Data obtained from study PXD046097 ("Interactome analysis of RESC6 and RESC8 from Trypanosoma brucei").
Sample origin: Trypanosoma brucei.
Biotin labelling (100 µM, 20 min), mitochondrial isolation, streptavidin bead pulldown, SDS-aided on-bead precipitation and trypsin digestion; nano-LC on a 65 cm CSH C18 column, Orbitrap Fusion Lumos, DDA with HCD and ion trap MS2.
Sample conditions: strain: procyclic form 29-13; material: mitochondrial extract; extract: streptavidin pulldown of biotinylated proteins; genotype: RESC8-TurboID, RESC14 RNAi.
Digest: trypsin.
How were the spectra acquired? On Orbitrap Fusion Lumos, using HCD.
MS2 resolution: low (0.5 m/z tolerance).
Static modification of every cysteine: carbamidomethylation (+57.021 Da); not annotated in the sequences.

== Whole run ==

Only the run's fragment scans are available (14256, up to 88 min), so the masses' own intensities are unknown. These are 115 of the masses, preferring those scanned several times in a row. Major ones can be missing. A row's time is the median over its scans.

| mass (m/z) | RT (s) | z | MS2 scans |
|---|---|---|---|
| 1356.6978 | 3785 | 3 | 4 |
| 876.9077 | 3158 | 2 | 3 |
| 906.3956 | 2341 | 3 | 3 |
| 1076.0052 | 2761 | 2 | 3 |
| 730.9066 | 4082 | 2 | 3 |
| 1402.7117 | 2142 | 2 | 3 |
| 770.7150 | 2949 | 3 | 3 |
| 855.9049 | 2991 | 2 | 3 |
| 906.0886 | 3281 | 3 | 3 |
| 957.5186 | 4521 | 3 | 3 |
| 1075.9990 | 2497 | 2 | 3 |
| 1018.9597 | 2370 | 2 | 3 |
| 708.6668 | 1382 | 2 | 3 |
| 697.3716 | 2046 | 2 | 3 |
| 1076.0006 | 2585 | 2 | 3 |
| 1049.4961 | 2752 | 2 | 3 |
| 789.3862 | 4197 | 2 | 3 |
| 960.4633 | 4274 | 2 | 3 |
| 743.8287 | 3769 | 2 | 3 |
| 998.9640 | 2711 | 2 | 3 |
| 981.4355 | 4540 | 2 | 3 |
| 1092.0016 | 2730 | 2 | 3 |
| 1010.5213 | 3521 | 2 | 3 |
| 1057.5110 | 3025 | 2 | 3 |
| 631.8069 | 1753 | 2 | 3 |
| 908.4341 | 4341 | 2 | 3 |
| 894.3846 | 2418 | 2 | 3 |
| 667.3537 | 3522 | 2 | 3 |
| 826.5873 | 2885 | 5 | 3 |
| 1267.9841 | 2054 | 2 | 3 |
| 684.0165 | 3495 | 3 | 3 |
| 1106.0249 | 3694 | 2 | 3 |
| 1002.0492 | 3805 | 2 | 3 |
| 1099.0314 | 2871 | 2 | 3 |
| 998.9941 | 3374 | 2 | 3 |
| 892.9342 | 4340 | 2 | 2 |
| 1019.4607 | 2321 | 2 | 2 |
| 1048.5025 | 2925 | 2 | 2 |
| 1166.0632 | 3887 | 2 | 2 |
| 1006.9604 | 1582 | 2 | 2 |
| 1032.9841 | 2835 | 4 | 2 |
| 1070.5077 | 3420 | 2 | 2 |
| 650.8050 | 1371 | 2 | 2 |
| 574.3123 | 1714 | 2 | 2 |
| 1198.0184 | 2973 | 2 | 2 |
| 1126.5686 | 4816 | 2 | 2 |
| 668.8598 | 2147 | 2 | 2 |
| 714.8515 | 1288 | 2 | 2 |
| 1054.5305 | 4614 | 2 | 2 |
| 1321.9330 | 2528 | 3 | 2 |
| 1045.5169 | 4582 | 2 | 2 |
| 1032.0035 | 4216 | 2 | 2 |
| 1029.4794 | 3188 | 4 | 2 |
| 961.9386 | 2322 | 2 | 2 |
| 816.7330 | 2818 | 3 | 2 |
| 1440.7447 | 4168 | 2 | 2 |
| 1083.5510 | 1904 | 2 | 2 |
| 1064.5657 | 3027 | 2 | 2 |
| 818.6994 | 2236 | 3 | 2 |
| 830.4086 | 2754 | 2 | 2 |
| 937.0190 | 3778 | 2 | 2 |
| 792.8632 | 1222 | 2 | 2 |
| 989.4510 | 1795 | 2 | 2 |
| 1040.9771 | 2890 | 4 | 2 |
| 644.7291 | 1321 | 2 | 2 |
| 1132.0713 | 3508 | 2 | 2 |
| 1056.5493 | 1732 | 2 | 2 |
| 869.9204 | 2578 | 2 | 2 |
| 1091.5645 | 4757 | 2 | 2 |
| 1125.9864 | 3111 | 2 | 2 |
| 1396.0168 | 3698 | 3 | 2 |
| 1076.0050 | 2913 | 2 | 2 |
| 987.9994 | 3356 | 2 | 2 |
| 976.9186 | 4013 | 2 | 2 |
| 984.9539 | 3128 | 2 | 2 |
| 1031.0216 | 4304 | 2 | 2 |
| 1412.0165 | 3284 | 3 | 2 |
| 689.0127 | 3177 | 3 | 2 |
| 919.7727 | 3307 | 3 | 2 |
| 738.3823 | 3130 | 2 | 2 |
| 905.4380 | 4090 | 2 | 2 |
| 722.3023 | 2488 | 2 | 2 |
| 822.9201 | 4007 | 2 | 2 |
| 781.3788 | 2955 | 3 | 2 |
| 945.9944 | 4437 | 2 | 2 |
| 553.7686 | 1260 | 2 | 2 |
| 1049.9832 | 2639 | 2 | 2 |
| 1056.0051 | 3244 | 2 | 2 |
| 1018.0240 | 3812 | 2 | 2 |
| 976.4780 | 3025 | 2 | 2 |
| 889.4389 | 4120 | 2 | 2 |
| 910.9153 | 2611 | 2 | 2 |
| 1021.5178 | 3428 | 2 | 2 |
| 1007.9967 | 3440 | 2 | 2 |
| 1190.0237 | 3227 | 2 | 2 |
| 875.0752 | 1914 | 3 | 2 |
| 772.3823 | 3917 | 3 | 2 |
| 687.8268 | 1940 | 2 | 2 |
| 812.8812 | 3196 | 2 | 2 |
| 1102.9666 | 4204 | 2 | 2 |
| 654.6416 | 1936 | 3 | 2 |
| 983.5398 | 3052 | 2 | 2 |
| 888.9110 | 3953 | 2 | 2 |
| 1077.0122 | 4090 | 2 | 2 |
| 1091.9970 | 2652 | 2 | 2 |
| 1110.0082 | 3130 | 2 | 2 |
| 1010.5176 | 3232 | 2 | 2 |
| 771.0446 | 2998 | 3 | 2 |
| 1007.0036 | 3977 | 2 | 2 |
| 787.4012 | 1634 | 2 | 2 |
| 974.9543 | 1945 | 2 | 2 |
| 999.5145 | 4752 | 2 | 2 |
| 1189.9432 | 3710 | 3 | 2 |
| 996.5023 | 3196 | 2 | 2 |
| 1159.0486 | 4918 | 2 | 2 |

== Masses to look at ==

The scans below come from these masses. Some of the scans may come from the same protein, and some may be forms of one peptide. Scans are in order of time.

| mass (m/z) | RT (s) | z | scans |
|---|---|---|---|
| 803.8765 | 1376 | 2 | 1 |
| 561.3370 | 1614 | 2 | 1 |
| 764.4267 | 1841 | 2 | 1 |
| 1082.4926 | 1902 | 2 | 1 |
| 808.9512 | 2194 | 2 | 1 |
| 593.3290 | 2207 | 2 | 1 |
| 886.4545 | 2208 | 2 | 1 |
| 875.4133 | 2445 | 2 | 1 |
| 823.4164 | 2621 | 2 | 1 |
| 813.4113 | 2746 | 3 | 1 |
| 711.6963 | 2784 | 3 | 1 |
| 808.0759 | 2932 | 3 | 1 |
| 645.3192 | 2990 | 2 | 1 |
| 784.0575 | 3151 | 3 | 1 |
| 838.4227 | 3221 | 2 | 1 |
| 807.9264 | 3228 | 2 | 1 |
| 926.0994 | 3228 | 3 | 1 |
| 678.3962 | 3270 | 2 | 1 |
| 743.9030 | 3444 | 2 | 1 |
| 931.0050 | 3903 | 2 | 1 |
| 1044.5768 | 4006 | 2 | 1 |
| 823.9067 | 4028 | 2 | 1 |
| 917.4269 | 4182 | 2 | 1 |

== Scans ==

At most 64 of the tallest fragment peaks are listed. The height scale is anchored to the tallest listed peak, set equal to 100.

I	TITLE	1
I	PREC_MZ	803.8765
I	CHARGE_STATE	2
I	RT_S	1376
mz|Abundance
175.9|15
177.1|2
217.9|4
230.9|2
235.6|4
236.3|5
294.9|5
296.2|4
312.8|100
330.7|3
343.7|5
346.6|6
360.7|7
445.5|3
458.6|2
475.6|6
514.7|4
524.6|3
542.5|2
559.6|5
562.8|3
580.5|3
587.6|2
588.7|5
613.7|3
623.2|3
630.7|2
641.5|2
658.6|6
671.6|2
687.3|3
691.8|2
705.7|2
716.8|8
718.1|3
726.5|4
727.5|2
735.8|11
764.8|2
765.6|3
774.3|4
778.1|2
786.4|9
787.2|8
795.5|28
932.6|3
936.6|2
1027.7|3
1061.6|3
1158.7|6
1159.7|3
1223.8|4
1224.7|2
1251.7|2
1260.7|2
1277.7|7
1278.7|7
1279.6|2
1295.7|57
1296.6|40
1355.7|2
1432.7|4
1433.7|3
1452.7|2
Putative IDs:
#1 HPETDEARFPDHR - 99%
Source protein: Reiske iron-sulfur protein, mitochondrial (Tb09.211.4700, Q38D40)
Peak assignments: 735.8 [y12++], 1027.7 [y8], 1278.7 [b11-NH3], 1279.6 [b11-NH3 isotope], 1295.7 [b11], 1296.6 [b11 isotope], 1355.7 [y11-NH3], 1432.7 [b12], 1433.7 [b12 isotope], 1452.7 [y12-NH3]

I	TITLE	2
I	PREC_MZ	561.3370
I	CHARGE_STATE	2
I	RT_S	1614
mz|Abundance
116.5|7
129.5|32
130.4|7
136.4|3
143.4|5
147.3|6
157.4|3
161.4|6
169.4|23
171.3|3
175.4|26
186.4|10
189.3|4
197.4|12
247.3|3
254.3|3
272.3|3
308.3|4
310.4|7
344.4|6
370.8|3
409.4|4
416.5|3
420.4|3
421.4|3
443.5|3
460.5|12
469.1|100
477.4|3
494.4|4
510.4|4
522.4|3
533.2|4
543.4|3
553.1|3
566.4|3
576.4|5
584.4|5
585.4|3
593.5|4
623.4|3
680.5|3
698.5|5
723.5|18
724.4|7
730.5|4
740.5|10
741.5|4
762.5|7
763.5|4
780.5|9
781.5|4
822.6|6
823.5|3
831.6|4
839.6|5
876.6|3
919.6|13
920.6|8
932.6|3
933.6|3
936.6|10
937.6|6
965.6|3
Putative IDs:
#1 GKPVFVYRR - 99%
Source protein: Reiske iron-sulfur protein, mitochondrial (Tb09.211.4700, Q38D40)
Peak assignments: 169.4 [b2-NH3], 175.4 [y1], 186.4 [b2], 469.1 [y7++], 477.4 [y3-NH3], 494.4 [y3], 576.4 [y4-NH3], 593.5 [y4], 723.5 [y5-NH3], 724.4 [y5-NH3 isotope], 740.5 [y5], 741.5 [y5 isotope], 839.6 [y6], 919.6 [y7-NH3 or a8], 936.6 [y7], 937.6 [y7 isotope]

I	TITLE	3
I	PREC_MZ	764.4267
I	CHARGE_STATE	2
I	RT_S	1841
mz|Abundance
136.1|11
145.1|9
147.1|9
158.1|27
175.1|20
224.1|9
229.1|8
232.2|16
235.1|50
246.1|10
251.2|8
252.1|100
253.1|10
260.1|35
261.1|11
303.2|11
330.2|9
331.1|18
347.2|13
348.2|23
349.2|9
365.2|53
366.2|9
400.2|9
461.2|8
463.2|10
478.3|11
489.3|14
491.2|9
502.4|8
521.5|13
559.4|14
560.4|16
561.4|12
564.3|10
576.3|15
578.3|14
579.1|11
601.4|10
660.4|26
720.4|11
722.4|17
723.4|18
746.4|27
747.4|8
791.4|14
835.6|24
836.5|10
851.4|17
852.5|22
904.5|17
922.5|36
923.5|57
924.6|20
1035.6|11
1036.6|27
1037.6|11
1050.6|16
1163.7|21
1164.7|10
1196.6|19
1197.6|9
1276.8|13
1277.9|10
Putative IDs:
#1 NHLLTNPHNNIIK - 99%
Source protein: Uncharacterized protein (TB927.1.1200, Q4GZ99)
Peak assignments: 147.1 [y1], 224.1 [a2], 235.1 [b2-NH3], 252.1 [b2], 260.1 [y2], 347.2 [b3-H2O], 348.2 [b3-NH3], 365.2 [b3], 366.2 [b3 isotope], 478.3 [b4], 521.5 [b9++], 601.4 [y5], 835.6 [y7], 836.5 [y7 isotope], 1050.6 [y9], 1163.7 [y10], 1164.7 [y10 isotope], 1276.8 [y11], 1277.9 [y11 isotope]

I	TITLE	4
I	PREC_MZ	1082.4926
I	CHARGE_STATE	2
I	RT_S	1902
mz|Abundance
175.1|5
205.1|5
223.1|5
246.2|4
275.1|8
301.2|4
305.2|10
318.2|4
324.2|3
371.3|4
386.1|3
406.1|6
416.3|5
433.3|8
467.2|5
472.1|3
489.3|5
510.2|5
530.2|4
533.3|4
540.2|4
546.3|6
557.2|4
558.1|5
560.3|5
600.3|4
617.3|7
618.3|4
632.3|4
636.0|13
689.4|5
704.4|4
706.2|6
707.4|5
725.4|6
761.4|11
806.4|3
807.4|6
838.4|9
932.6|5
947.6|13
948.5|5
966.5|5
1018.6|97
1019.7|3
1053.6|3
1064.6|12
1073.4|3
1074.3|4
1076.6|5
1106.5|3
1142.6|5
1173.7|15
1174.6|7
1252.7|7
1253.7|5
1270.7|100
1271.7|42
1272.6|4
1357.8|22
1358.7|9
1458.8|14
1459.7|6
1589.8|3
Putative IDs:
#1 TAQCNMTSPPEGEGSAIQSAK - 99%
Source protein: Kinteoplast poly(A) polymerase complex 1 subunit (Tb11.01.7510, Q381K1)
Peak assignments: 301.2 [b3], 305.2 [y3], 416.3 [y4-NH3], 546.3 [y5], 557.2 [b5-H2O], 558.1 [b5-NH3], 600.3 [y6-NH3], 617.3 [y6], 636.0 [y13++], 689.4 [b6-NH3], 704.4 [y7], 706.2 [b6], 761.4 [y8], 807.4 [b7], 932.6 [y18++], 947.6 [y10], 948.5 [y10 isotope], 1076.6 [y11], 1173.7 [y12], 1174.6 [y12 isotope], 1252.7 [y13-H2O], 1270.7 [y13], 1271.7 [y13 isotope], 1357.8 [y14], 1358.7 [y14 isotope], 1458.8 [y15], 1459.7 [y15 isotope], 1589.8 [y16]

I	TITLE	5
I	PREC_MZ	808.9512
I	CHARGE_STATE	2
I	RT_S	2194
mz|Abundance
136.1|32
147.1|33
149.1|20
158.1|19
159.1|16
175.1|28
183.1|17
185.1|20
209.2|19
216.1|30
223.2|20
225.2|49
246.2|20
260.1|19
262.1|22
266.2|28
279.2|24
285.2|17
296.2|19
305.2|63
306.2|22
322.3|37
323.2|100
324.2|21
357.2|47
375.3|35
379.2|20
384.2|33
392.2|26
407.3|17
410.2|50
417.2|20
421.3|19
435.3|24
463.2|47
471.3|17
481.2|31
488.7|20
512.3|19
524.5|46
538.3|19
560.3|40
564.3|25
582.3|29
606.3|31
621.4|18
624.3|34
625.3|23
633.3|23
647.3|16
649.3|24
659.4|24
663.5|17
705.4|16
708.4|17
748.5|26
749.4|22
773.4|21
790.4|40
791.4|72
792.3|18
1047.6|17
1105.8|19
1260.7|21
Putative IDs:
#1 VFHQHVVEAVNPLK - 99%
Source protein: Flavoprotein monooxygenase, putative (Tb09.160.4910, Q38ER6)
Peak assignments: 147.1 [y1], 260.1 [y2], 357.2 [y3], 384.2 [b3], 435.3 [y8++], 471.3 [y4], 512.3 [b4], 524.5 [b9++], 621.4 [a5], 649.3 [b5], 748.5 [b6], 1047.6 [b9], 1105.8 [y10], 1260.7 [b11]

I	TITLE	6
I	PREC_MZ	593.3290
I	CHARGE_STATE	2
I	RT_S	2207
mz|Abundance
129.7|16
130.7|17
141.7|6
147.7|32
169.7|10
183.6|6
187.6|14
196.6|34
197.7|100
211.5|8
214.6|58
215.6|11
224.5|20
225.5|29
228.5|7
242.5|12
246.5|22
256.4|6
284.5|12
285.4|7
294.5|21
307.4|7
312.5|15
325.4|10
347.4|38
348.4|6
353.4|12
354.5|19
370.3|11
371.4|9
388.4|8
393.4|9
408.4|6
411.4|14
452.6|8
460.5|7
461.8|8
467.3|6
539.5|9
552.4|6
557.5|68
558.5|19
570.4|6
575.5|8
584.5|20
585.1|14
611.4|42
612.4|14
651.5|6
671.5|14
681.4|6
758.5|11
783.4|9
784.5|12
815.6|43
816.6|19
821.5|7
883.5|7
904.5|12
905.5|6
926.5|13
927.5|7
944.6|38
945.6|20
Putative IDs:
#1 QLEGSNPLTVK - 99%
Source protein: Reiske iron-sulfur protein, mitochondrial (Tb09.211.4700, Q38D40)
Peak assignments: 347.4 [y3], 408.4 [y8++], 460.5 [y4], 539.5 [y5-H2O], 557.5 [y5], 558.5 [y5 isotope], 584.5 [precursor-H2O++], 611.4 [b6-H2O], 671.5 [y6], 758.5 [y7], 815.6 [y8], 816.6 [y8 isotope], 821.5 [b8-H2O], 944.6 [y9], 945.6 [y9 isotope]

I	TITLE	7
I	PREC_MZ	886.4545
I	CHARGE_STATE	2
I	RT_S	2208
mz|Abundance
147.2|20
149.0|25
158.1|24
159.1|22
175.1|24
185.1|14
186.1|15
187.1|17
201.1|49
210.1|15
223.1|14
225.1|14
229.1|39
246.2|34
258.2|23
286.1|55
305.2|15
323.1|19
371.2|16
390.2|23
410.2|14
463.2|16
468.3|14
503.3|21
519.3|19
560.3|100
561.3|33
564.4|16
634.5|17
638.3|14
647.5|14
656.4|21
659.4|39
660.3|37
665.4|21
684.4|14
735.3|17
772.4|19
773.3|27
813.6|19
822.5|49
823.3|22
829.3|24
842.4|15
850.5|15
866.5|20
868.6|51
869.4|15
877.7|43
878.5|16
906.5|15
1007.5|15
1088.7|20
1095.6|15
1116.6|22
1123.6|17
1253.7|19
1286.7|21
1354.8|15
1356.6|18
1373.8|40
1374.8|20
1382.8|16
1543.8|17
Putative IDs:
#1 DLGLSYTRPLHENEK - 99%
Source protein: Uncharacterized protein (TB927.1.1200, Q4GZ99)
Peak assignments: 147.2 [y1], 201.1 [a2], 229.1 [b2], 258.2 [a3 or y2-H2O], 286.1 [b3], 371.2 [a4], 390.2 [y3], 468.3 [b5-H2O], 519.3 [y4], 638.3 [y5-H2O], 656.4 [y5], 772.4 [y13++], 813.6 [b14++], 866.5 [y7], 877.7 [precursor-H2O++], 906.5 [b8], 1116.6 [b10], 1123.6 [y9], 1253.7 [b11], 1286.7 [y10], 1354.8 [a12], 1373.8 [y11], 1374.8 [y11 isotope], 1382.8 [b12], 1543.8 [y13]

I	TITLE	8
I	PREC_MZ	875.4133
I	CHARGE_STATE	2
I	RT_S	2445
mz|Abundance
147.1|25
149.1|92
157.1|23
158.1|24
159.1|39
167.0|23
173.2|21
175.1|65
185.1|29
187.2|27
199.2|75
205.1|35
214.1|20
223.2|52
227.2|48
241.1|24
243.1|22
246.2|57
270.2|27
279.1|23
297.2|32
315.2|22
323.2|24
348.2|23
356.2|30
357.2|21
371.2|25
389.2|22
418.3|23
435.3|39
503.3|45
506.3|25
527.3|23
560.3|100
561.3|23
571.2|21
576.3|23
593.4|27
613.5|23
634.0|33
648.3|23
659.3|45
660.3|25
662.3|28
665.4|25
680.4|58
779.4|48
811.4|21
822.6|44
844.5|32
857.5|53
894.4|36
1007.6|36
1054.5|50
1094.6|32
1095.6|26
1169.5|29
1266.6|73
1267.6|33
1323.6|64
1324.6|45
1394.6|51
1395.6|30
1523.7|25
Putative IDs:
#1 LLEAGPDCDVSSAPYR - 99%
Source protein: Uncharacterized protein (Tb11.47.0009, Q387B2)
Peak assignments: 157.1 [y1-H2O], 158.1 [y1-NH3], 175.1 [y1], 199.2 [a2], 227.2 [b2], 356.2 [b3], 418.3 [y3-NH3], 435.3 [y3], 506.3 [y4], 576.3 [y5-NH3 or y10-H2O++], 593.4 [y5], 634.0 [y11++], 662.3 [y6-H2O or y12++], 680.4 [y6], 779.4 [y7], 894.4 [y8], 1054.5 [y9], 1169.5 [y10], 1266.6 [y11], 1267.6 [y11 isotope], 1323.6 [y12], 1324.6 [y12 isotope], 1394.6 [y13], 1395.6 [y13 isotope], 1523.7 [y14]

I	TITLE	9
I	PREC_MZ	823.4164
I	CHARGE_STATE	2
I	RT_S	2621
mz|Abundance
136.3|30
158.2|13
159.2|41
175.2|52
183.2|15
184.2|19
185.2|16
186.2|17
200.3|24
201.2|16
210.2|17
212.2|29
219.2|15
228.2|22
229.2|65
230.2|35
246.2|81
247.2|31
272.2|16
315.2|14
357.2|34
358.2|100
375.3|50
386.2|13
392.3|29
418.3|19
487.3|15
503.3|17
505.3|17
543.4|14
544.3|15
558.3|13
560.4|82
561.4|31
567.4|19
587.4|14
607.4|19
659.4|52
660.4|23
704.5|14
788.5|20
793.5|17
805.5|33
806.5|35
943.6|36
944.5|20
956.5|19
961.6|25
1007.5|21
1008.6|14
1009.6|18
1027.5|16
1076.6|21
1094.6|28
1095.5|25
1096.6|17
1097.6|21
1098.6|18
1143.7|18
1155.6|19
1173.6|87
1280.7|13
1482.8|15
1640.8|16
Putative IDs: no confident match

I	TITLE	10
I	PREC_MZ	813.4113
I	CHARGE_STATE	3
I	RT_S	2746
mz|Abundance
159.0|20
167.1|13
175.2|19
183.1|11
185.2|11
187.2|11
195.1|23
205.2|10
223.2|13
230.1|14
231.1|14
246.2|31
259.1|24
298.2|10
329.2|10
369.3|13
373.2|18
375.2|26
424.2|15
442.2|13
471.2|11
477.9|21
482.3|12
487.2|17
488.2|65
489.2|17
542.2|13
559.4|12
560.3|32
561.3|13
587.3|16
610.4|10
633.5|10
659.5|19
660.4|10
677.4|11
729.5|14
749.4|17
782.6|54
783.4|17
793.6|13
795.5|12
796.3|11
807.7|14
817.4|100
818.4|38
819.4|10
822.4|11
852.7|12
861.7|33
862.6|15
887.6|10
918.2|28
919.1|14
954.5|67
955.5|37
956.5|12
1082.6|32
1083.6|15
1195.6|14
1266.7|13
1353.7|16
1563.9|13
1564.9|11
Putative IDs:
#1 QM[+15.9949]NDVLGTPLSALKHPETDEAR - 99%
Source protein: Reiske iron-sulfur protein, mitochondrial (Tb09.211.4700, Q38D40)
Peak assignments: 175.2 [y1], 246.2 [y2], 259.1 [b2-NH3], 373.2 [b3-NH3], 375.2 [y3], 487.2 [b4-H2O], 488.2 [b4-NH3], 489.2 [b4-NH3 isotope], 677.4 [y12++], 782.6 [y14++], 807.7 [precursor-H2O+++], 817.4 [y7], 818.4 [y7 isotope], 861.7 [y16++], 918.2 [y17++], 954.5 [y8], 955.5 [y8 isotope], 1082.6 [y9], 1083.6 [y9 isotope], 1195.6 [y10], 1266.7 [y11], 1353.7 [y12], 1563.9 [y14], 1564.9 [y14 isotope]

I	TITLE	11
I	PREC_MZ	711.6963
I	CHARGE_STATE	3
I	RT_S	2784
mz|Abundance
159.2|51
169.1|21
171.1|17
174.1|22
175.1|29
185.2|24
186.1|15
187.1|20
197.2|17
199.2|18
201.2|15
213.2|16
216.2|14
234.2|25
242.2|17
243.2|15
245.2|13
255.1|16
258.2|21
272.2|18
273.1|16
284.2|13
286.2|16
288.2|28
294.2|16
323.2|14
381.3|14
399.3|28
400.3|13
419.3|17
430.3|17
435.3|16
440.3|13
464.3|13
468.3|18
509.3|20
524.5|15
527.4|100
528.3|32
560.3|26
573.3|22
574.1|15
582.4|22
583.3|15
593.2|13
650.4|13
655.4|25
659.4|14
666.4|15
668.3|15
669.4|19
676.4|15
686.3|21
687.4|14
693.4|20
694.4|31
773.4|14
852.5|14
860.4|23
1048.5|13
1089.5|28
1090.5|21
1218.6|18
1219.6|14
Putative IDs:
#1 DRPVNSW[+31.9898]SDEFLKPPVSK - 85%
#2 another sequence or form - 15%
Source protein: Reiske iron-sulfur protein, mitochondrial (Tb09.211.4700, Q38D40)
Peak assignments: 185.2 [b3++], 234.2 [y2], 255.1 [b2-NH3], 272.2 [b2], 430.3 [y4], 440.3 [a4], 468.3 [b4], 509.3 [y5-H2O], 527.4 [y5], 528.3 [y5 isotope], 582.4 [b5], 655.4 [y6], 669.4 [b6], 852.5 [b14++], 1089.5 [b9], 1090.5 [b9 isotope], 1218.6 [b10], 1219.6 [b10 isotope]

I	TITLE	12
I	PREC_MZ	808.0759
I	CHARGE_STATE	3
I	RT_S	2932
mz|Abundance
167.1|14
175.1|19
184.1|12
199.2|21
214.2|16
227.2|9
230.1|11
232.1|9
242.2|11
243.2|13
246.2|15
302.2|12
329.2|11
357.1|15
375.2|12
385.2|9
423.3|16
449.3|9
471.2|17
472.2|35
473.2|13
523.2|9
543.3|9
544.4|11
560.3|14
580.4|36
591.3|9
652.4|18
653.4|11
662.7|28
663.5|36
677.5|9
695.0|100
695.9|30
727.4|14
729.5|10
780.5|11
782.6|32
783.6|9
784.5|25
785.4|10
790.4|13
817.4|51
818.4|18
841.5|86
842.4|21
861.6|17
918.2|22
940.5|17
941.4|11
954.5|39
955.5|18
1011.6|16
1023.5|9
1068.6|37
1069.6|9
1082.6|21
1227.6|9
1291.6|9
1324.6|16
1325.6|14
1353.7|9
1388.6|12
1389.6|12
Relative to scan 10, this peptide measures about 16.01 Da lighter. Shared peaks include that scan's y7, y8, y9, y12, y12++, y14++, y16++ and y17++.
Putative IDs:
#1 QMNDVLGTPLSALKHPETDEAR - 99%
Source protein: Reiske iron-sulfur protein, mitochondrial (Tb09.211.4700, Q38D40)
Peak assignments: 175.1 [y1], 232.1 [a2], 242.2 [b2-H2O], 243.2 [b2-NH3], 246.2 [y2], 357.1 [b3-NH3 or y3-H2O], 375.2 [y3], 423.3 [y11+++], 471.2 [b4-H2O], 472.2 [b4-NH3 or y4-H2O], 560.3 [a5], 591.3 [y5], 677.5 [y12++], 782.6 [y14++], 817.4 [y7], 818.4 [y7 isotope], 841.5 [b8-H2O], 842.4 [b8-H2O isotope], 861.6 [y16++], 918.2 [y17++], 954.5 [y8], 955.5 [y8 isotope], 1082.6 [y9], 1227.6 [b12], 1353.7 [y12]

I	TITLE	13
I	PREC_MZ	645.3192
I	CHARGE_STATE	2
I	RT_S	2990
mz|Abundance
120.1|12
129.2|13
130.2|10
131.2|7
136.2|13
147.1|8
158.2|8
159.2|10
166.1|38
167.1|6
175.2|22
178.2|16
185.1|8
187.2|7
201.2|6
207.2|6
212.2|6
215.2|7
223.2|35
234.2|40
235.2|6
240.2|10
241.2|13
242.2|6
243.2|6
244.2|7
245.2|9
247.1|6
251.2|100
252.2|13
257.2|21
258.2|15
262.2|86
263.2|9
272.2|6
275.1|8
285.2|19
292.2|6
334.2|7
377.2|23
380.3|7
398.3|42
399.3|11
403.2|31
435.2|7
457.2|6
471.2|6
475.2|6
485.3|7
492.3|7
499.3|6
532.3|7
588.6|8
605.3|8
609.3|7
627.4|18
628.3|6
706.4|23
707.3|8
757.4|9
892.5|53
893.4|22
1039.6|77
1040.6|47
Putative IDs:
#1 LHFWTIDDSR - 99%
Source protein: Uncharacterized protein (Tb07.27E10.630, Q57ZF7)
Peak assignments: 120.1 [F immonium], 158.2 [y1-NH3], 159.2 [W immonium], 175.2 [y1], 223.2 [a2], 244.2 [y2-H2O], 245.2 [y2-NH3], 251.2 [b2], 262.2 [y2], 377.2 [y3], 380.3 [b3-H2O], 398.3 [b3], 399.3 [b3 isotope], 475.2 [y4-NH3], 492.3 [y4], 605.3 [y5], 706.4 [y6], 707.3 [y6 isotope], 892.5 [y7], 893.4 [y7 isotope], 1039.6 [y8], 1040.6 [y8 isotope]

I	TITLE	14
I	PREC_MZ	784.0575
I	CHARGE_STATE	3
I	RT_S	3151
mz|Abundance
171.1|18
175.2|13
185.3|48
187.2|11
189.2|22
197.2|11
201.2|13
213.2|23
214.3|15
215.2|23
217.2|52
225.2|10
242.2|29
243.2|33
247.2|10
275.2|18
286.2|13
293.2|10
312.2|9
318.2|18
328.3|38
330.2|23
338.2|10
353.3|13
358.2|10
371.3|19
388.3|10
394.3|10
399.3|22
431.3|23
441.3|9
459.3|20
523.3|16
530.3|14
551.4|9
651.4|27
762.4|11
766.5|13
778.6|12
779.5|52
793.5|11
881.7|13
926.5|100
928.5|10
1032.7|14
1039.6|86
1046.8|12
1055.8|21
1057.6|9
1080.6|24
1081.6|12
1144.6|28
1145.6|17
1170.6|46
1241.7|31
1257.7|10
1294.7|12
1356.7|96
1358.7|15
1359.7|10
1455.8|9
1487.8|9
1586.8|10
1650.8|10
Putative IDs:
#1 TDLEIQYETLSEEM[+15.9949]TYLKK - 99%
Peak assignments: 189.2 [a2], 217.2 [b2], 275.2 [y2], 312.2 [b3-H2O], 330.2 [b3], 371.3 [y3-NH3], 388.3 [y3], 431.3 [a4], 441.3 [b4-H2O], 459.3 [b4], 551.4 [y4], 928.5 [y7], 1039.6 [y8-H2O], 1057.6 [y8], 1144.6 [y9], 1145.6 [y9 isotope], 1257.7 [y10], 1358.7 [y11], 1359.7 [y11 isotope], 1487.8 [y12], 1650.8 [y13]

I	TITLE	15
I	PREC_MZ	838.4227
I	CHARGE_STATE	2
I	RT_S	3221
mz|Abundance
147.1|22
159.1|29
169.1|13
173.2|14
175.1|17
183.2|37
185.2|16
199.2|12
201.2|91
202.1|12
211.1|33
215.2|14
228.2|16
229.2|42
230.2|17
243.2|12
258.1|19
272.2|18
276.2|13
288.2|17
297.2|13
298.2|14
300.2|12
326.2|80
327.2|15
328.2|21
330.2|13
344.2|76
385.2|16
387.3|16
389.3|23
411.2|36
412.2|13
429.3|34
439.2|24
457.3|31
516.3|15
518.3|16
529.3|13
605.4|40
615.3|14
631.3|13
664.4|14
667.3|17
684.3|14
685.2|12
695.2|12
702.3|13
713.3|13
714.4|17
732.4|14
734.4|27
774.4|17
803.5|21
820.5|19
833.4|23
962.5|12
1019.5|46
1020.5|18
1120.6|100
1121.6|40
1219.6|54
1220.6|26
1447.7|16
Putative IDs:
#1 EVDIVTGEVESELEK - 99%
Source protein: Uncharacterized protein (Tb05.27M3.474, Q57Z60)
Peak assignments: 147.1 [y1], 201.2 [a2], 211.1 [b2-H2O], 229.2 [b2], 258.1 [y2-H2O], 276.2 [y2], 326.2 [b3-H2O], 344.2 [b3], 389.3 [y3], 429.3 [a4], 439.2 [b4-H2O], 457.3 [b4], 518.3 [y4], 605.4 [y5], 714.4 [b7], 734.4 [y6], 833.4 [y7], 962.5 [y8], 1019.5 [y9], 1020.5 [y9 isotope], 1120.6 [y10], 1121.6 [y10 isotope], 1219.6 [y11], 1220.6 [y11 isotope], 1447.7 [y13]

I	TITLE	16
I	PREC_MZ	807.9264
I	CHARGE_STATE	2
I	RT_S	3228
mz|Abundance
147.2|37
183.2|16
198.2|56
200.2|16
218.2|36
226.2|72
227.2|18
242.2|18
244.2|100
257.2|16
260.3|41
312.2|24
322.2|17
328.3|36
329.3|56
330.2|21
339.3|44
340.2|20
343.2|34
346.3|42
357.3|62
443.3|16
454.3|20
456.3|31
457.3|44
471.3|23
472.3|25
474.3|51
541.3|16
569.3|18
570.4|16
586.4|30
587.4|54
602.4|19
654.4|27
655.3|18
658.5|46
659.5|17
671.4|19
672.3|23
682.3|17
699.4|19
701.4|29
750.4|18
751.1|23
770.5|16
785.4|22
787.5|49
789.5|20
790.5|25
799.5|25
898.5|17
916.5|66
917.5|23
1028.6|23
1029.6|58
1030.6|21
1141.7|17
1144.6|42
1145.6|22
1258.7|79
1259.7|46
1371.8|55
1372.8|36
Putative IDs: no confident match

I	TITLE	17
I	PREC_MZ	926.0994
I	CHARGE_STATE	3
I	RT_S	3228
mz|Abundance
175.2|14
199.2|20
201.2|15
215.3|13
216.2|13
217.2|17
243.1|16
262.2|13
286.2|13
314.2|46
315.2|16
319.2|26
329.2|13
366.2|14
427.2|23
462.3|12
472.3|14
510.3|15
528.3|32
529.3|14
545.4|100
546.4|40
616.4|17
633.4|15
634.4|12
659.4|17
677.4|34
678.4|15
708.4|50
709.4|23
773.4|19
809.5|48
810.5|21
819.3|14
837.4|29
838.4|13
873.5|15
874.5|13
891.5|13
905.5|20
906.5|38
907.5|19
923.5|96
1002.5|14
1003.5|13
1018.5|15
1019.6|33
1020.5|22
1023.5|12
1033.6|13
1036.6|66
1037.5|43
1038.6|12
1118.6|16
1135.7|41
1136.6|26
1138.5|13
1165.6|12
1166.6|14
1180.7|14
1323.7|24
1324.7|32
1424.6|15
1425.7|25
Putative IDs:
#1 YSDPTLCSVDTSSEVVLNTYPEGSR - 99%
Source protein: Reiske iron-sulfur protein, mitochondrial (Tb09.211.4700, Q38D40)
Peak assignments: 175.2 [y1], 262.2 [y2], 319.2 [y3], 366.2 [b3], 462.3 [y8++], 528.3 [y5-NH3], 529.3 [y5-NH3 isotope], 545.4 [y5], 546.4 [y5 isotope], 659.4 [b6-H2O], 677.4 [b6], 678.4 [b6 isotope], 708.4 [y6], 709.4 [y6 isotope], 809.5 [y7], 810.5 [y7 isotope], 837.4 [b7], 838.4 [b7 isotope], 905.5 [y8-H2O], 906.5 [b8-H2O or y8-NH3], 923.5 [y8], 1018.5 [y9-H2O], 1019.6 [y9-NH3], 1020.5 [y9-NH3 isotope], 1023.5 [b9], 1036.6 [y9], 1037.5 [y9 isotope], 1118.6 [y10-NH3], 1135.7 [y10], 1136.6 [y10 isotope], 1138.5 [b10]

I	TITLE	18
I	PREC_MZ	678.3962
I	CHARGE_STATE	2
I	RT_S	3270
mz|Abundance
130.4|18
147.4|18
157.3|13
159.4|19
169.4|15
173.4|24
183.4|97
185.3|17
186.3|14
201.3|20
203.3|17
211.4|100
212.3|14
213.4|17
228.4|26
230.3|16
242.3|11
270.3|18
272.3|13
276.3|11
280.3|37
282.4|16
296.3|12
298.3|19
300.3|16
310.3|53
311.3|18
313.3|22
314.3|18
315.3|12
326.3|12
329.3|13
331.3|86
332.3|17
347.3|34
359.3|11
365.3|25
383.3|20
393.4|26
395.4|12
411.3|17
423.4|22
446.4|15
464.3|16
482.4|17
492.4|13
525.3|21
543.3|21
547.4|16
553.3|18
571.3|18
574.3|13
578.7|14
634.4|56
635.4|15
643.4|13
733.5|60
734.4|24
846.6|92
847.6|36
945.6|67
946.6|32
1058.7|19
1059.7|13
Putative IDs:
#1 EAPLVLVSTVAEK - 99%
Source protein: Uncharacterized protein (Tb07.27E10.630, Q57ZF7)
Peak assignments: 270.3 [a3], 276.3 [y2], 280.3 [b3-H2O], 298.3 [b3], 347.3 [y3], 383.3 [a4], 393.4 [b4-H2O], 411.3 [b4], 446.4 [y4], 482.4 [a5], 492.4 [b5-H2O], 547.4 [y5], 634.4 [y6], 635.4 [y6 isotope], 733.5 [y7], 734.4 [y7 isotope], 846.6 [y8], 847.6 [y8 isotope], 945.6 [y9], 946.6 [y9 isotope], 1058.7 [y10], 1059.7 [y10 isotope]

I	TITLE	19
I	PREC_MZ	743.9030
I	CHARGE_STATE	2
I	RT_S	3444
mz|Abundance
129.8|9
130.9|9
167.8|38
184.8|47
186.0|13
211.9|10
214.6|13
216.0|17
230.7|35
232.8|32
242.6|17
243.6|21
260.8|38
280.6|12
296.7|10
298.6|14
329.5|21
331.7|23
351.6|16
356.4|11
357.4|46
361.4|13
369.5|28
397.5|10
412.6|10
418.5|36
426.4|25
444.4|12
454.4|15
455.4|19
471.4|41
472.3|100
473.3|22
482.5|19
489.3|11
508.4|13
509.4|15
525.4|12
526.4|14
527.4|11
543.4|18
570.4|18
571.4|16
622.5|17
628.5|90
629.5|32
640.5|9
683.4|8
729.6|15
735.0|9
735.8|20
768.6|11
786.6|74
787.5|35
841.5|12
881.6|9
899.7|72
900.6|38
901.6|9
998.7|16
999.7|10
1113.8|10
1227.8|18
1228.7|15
Putative IDs:
#1 QMNDVLGTPLSALK - 99%
Source protein: Reiske iron-sulfur protein, mitochondrial (Tb09.211.4700, Q38D40)
Peak assignments: 356.4 [b3-H2O or y7-H2O++], 418.5 [y4], 471.4 [b4-H2O], 472.3 [b4-NH3], 473.3 [b4-NH3 isotope], 489.3 [b4], 570.4 [b5-H2O], 628.5 [y6], 629.5 [y6 isotope], 683.4 [b6-H2O], 729.6 [y7], 735.0 [precursor-H2O++], 768.6 [y8-H2O], 786.6 [y8], 787.5 [y8 isotope], 841.5 [b8-H2O], 881.6 [y9-H2O], 899.7 [y9], 900.6 [y9 isotope], 998.7 [y10], 999.7 [y10 isotope], 1113.8 [y11], 1227.8 [y12 or b12]

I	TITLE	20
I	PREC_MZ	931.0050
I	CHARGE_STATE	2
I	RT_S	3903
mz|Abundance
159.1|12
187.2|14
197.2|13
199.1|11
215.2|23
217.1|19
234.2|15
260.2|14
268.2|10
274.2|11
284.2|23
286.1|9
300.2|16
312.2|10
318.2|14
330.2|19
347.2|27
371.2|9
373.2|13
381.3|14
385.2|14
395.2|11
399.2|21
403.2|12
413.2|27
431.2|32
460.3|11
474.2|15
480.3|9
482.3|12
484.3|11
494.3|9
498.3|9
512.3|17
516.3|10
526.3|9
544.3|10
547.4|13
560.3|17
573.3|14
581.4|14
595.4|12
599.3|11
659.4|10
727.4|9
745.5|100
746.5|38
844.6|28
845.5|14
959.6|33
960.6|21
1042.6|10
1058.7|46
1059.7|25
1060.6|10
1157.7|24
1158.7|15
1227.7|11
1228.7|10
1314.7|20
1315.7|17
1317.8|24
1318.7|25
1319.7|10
Putative IDs:
#1 LTSELCVVDVPTSILSK - 99%
Source protein: Uncharacterized protein (Tb07.27E10.630, Q57ZF7)
Peak assignments: 187.2 [a2], 197.2 [b2-H2O], 215.2 [b2], 217.1 [y2-NH3], 234.2 [y2], 274.2 [a3], 284.2 [b3-H2O], 330.2 [y3-NH3], 347.2 [y3], 403.2 [a4], 413.2 [b4-H2O], 431.2 [b4], 460.3 [y4], 480.3 [y9++], 516.3 [a5], 526.3 [b5-H2O], 544.3 [b5], 547.4 [y5], 659.4 [y12++], 727.4 [y7-H2O], 745.5 [y7], 746.5 [y7 isotope], 844.6 [y8], 845.5 [y8 isotope], 959.6 [y9], 960.6 [y9 isotope], 1058.7 [y10], 1059.7 [y10 isotope], 1157.7 [y11], 1158.7 [y11 isotope], 1314.7 [b12], 1315.7 [b12 isotope], 1317.8 [y12]

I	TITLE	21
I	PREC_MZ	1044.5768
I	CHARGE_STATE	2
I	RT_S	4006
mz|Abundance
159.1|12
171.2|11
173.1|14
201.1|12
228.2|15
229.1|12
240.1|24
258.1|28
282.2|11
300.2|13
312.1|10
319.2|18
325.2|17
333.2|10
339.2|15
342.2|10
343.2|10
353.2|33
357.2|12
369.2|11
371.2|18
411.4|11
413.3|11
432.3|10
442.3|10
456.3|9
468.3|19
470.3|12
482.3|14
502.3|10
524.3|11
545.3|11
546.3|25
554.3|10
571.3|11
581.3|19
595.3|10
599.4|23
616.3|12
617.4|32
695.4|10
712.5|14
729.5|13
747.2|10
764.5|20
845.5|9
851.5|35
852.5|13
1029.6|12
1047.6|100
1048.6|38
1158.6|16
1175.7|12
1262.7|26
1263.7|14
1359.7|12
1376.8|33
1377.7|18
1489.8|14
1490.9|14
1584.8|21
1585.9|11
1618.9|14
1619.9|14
Putative IDs:
#1 GLSIVELNSQPVSFANLTAK - 99%
Source protein: Uncharacterized protein (Tb07.27E10.630, Q57ZF7)
Peak assignments: 171.2 [b2], 201.1 [y2-NH3], 240.1 [b3-H2O], 258.1 [b3], 319.2 [y3], 343.2 [a4], 353.2 [b4-H2O], 371.2 [b4], 432.3 [y4], 442.3 [a5], 470.3 [b5], 524.3 [y10++], 546.3 [y5], 571.3 [a6], 581.3 [b6-H2O], 599.4 [b6], 617.4 [y6], 712.5 [b7], 764.5 [y7], 851.5 [y8], 852.5 [y8 isotope], 1029.6 [y10-H2O], 1047.6 [y10], 1048.6 [y10 isotope], 1158.6 [y11-NH3], 1175.7 [y11], 1262.7 [y12], 1263.7 [y12 isotope], 1359.7 [y13-NH3], 1376.8 [y13], 1377.7 [y13 isotope], 1489.8 [y14], 1490.9 [y14 isotope], 1618.9 [y15], 1619.9 [y15 isotope]

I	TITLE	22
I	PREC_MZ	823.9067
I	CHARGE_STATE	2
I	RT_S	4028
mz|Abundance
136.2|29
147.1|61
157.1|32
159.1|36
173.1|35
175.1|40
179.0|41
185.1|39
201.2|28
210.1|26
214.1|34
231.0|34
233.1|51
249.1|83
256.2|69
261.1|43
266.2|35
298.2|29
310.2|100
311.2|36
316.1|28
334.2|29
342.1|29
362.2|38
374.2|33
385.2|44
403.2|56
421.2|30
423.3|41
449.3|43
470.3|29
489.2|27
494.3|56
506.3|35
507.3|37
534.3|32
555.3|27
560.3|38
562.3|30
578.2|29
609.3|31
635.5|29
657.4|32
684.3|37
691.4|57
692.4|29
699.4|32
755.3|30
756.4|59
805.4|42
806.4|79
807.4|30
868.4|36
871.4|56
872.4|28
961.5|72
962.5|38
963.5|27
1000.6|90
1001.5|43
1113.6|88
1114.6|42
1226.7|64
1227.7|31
Putative IDs:
#1 ATTM[+15.9949]LLEDFDALYK - 99%
Source protein: Uncharacterized protein (Tb07.27E10.630, Q57ZF7)
Peak assignments: 136.2 [Y immonium], 147.1 [y1], 173.1 [b2], 256.2 [b3-H2O], 310.2 [y2], 403.2 [b4-H2O], 421.2 [b4], 423.3 [y3], 494.3 [y4], 534.3 [b5], 609.3 [y5], 756.4 [y6], 871.4 [y7], 872.4 [y7 isotope], 1000.6 [y8], 1001.5 [y8 isotope], 1113.6 [y9], 1114.6 [y9 isotope], 1226.7 [y10], 1227.7 [y10 isotope]

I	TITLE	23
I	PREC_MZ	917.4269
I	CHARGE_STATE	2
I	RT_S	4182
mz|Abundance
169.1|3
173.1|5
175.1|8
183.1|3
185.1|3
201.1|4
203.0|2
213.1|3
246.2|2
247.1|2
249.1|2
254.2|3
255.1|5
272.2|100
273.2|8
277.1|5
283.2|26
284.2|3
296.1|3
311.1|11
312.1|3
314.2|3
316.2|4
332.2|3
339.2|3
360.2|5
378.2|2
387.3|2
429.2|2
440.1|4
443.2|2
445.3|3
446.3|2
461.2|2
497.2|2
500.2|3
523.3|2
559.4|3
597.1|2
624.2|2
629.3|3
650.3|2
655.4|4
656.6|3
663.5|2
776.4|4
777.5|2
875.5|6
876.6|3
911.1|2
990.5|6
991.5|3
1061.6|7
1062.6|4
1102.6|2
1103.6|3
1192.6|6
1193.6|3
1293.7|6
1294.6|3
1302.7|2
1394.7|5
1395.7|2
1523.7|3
Putative IDs:
#1 YFETTMADVFELDPR - 99%
Source protein: Kinteoplast poly(A) polymerase complex 1 subunit (Tb11.01.7510, Q381K1)
Peak assignments: 175.1 [y1], 254.2 [y2-H2O], 255.1 [y2-NH3], 272.2 [y2], 283.2 [a2], 311.1 [b2], 387.3 [y3], 440.1 [b3], 500.2 [y4], 523.3 [b4-H2O], 624.2 [b5-H2O], 629.3 [y5], 776.4 [y6], 777.5 [y6 isotope], 875.5 [y7], 876.6 [y7 isotope], 990.5 [y8], 991.5 [y8 isotope], 1061.6 [y9], 1062.6 [y9 isotope], 1192.6 [y10], 1193.6 [y10 isotope], 1293.7 [y11], 1294.6 [y11 isotope], 1394.7 [y12], 1395.7 [y12 isotope], 1523.7 [y13]

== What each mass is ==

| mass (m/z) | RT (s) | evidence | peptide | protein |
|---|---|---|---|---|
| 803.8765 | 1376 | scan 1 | HPETDEARFPDHR | Reiske iron-sulfur protein, mitochondrial (Q38D40) |
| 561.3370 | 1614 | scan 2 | GKPVFVYRR | Reiske iron-sulfur protein, mitochondrial (Q38D40) |
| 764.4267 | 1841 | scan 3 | NHLLTNPHNNIIK | Uncharacterized protein (Q4GZ99) |
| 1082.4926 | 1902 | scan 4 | TAQCNMTSPPEGEGSAIQSAK | Kinteoplast poly(A) polymerase complex 1 subunit (Q381K1) |
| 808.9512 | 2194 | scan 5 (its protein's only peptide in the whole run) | VFHQHVVEAVNPLK | Flavoprotein monooxygenase, putative (Q38ER6) (rests on one peptide) |
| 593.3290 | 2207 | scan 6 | QLEGSNPLTVK | Reiske iron-sulfur protein, mitochondrial (Q38D40) |
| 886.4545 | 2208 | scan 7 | DLGLSYTRPLHENEK | Uncharacterized protein (Q4GZ99) |
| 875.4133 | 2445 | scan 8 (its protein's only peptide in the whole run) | LLEAGPDCDVSSAPYR | Uncharacterized protein (Q387B2) (rests on one peptide) |
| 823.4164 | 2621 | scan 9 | unassigned | - |
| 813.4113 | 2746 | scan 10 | QM[+15.9949]NDVLGTPLSALKHPETDEAR | Reiske iron-sulfur protein, mitochondrial (Q38D40) |
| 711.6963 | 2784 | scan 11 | DRPVNSW[+31.9898]SDEFLKPPVSK | Reiske iron-sulfur protein, mitochondrial (Q38D40) |
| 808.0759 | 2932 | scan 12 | QMNDVLGTPLSALKHPETDEAR | Reiske iron-sulfur protein, mitochondrial (Q38D40) |
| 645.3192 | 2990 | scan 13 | LHFWTIDDSR | Tb07.27E10.630 |
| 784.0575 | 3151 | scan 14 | TDLEIQYETLSEEM[+15.9949]TYLKK | - |
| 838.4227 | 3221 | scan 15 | EVDIVTGEVESELEK | Tb05.27M3.474 |
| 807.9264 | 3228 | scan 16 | unassigned | - |
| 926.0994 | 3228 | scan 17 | YSDPTLCSVDTSSEVVLNTYPEGSR | Reiske iron-sulfur protein, mitochondrial (Q38D40) |
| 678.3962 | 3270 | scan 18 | EAPLVLVSTVAEK | Tb07.27E10.630 |
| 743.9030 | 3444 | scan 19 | QMNDVLGTPLSALK | Reiske iron-sulfur protein, mitochondrial (Q38D40) |
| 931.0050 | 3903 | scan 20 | LTSELCVVDVPTSILSK | Tb07.27E10.630 |
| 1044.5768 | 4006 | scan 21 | GLSIVELNSQPVSFANLTAK | Tb07.27E10.630 |
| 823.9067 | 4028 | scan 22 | ATTM[+15.9949]LLEDFDALYK | Tb07.27E10.630 |
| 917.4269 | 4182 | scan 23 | YFETTMADVFELDPR | Kinteoplast poly(A) polymerase complex 1 subunit (Q381K1) |

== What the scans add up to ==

- Scans 1, 2, 6, 10, 11, 12, 17 and 19: 7 peptides of Reiske iron-sulfur protein, mitochondrial (Tb09.211.4700, Q38D40). These scans cover residues 24-52, 64-88, 191-199 and 203-229 of its 297 residues.
- Scans 3 and 7: 2 peptides of Uncharacterized protein (TB927.1.1200, Q4GZ99). These scans cover residues 237-249 and 340-354 of its 429 residues.
- Scans 4 and 23: 2 peptides of Kinteoplast poly(A) polymerase complex 1 subunit (Tb11.01.7510, Q381K1). These scans cover residues 127-141 and 513-533 of its 754 residues.
- Scans 13, 18, 20, 21 and 22: 5 peptides of Uncharacterized protein (Tb07.27E10.630, Q57ZF7). These scans cover residues 193-206, 315-334, 340-349, 407-423 and 560-572 of its 746 residues.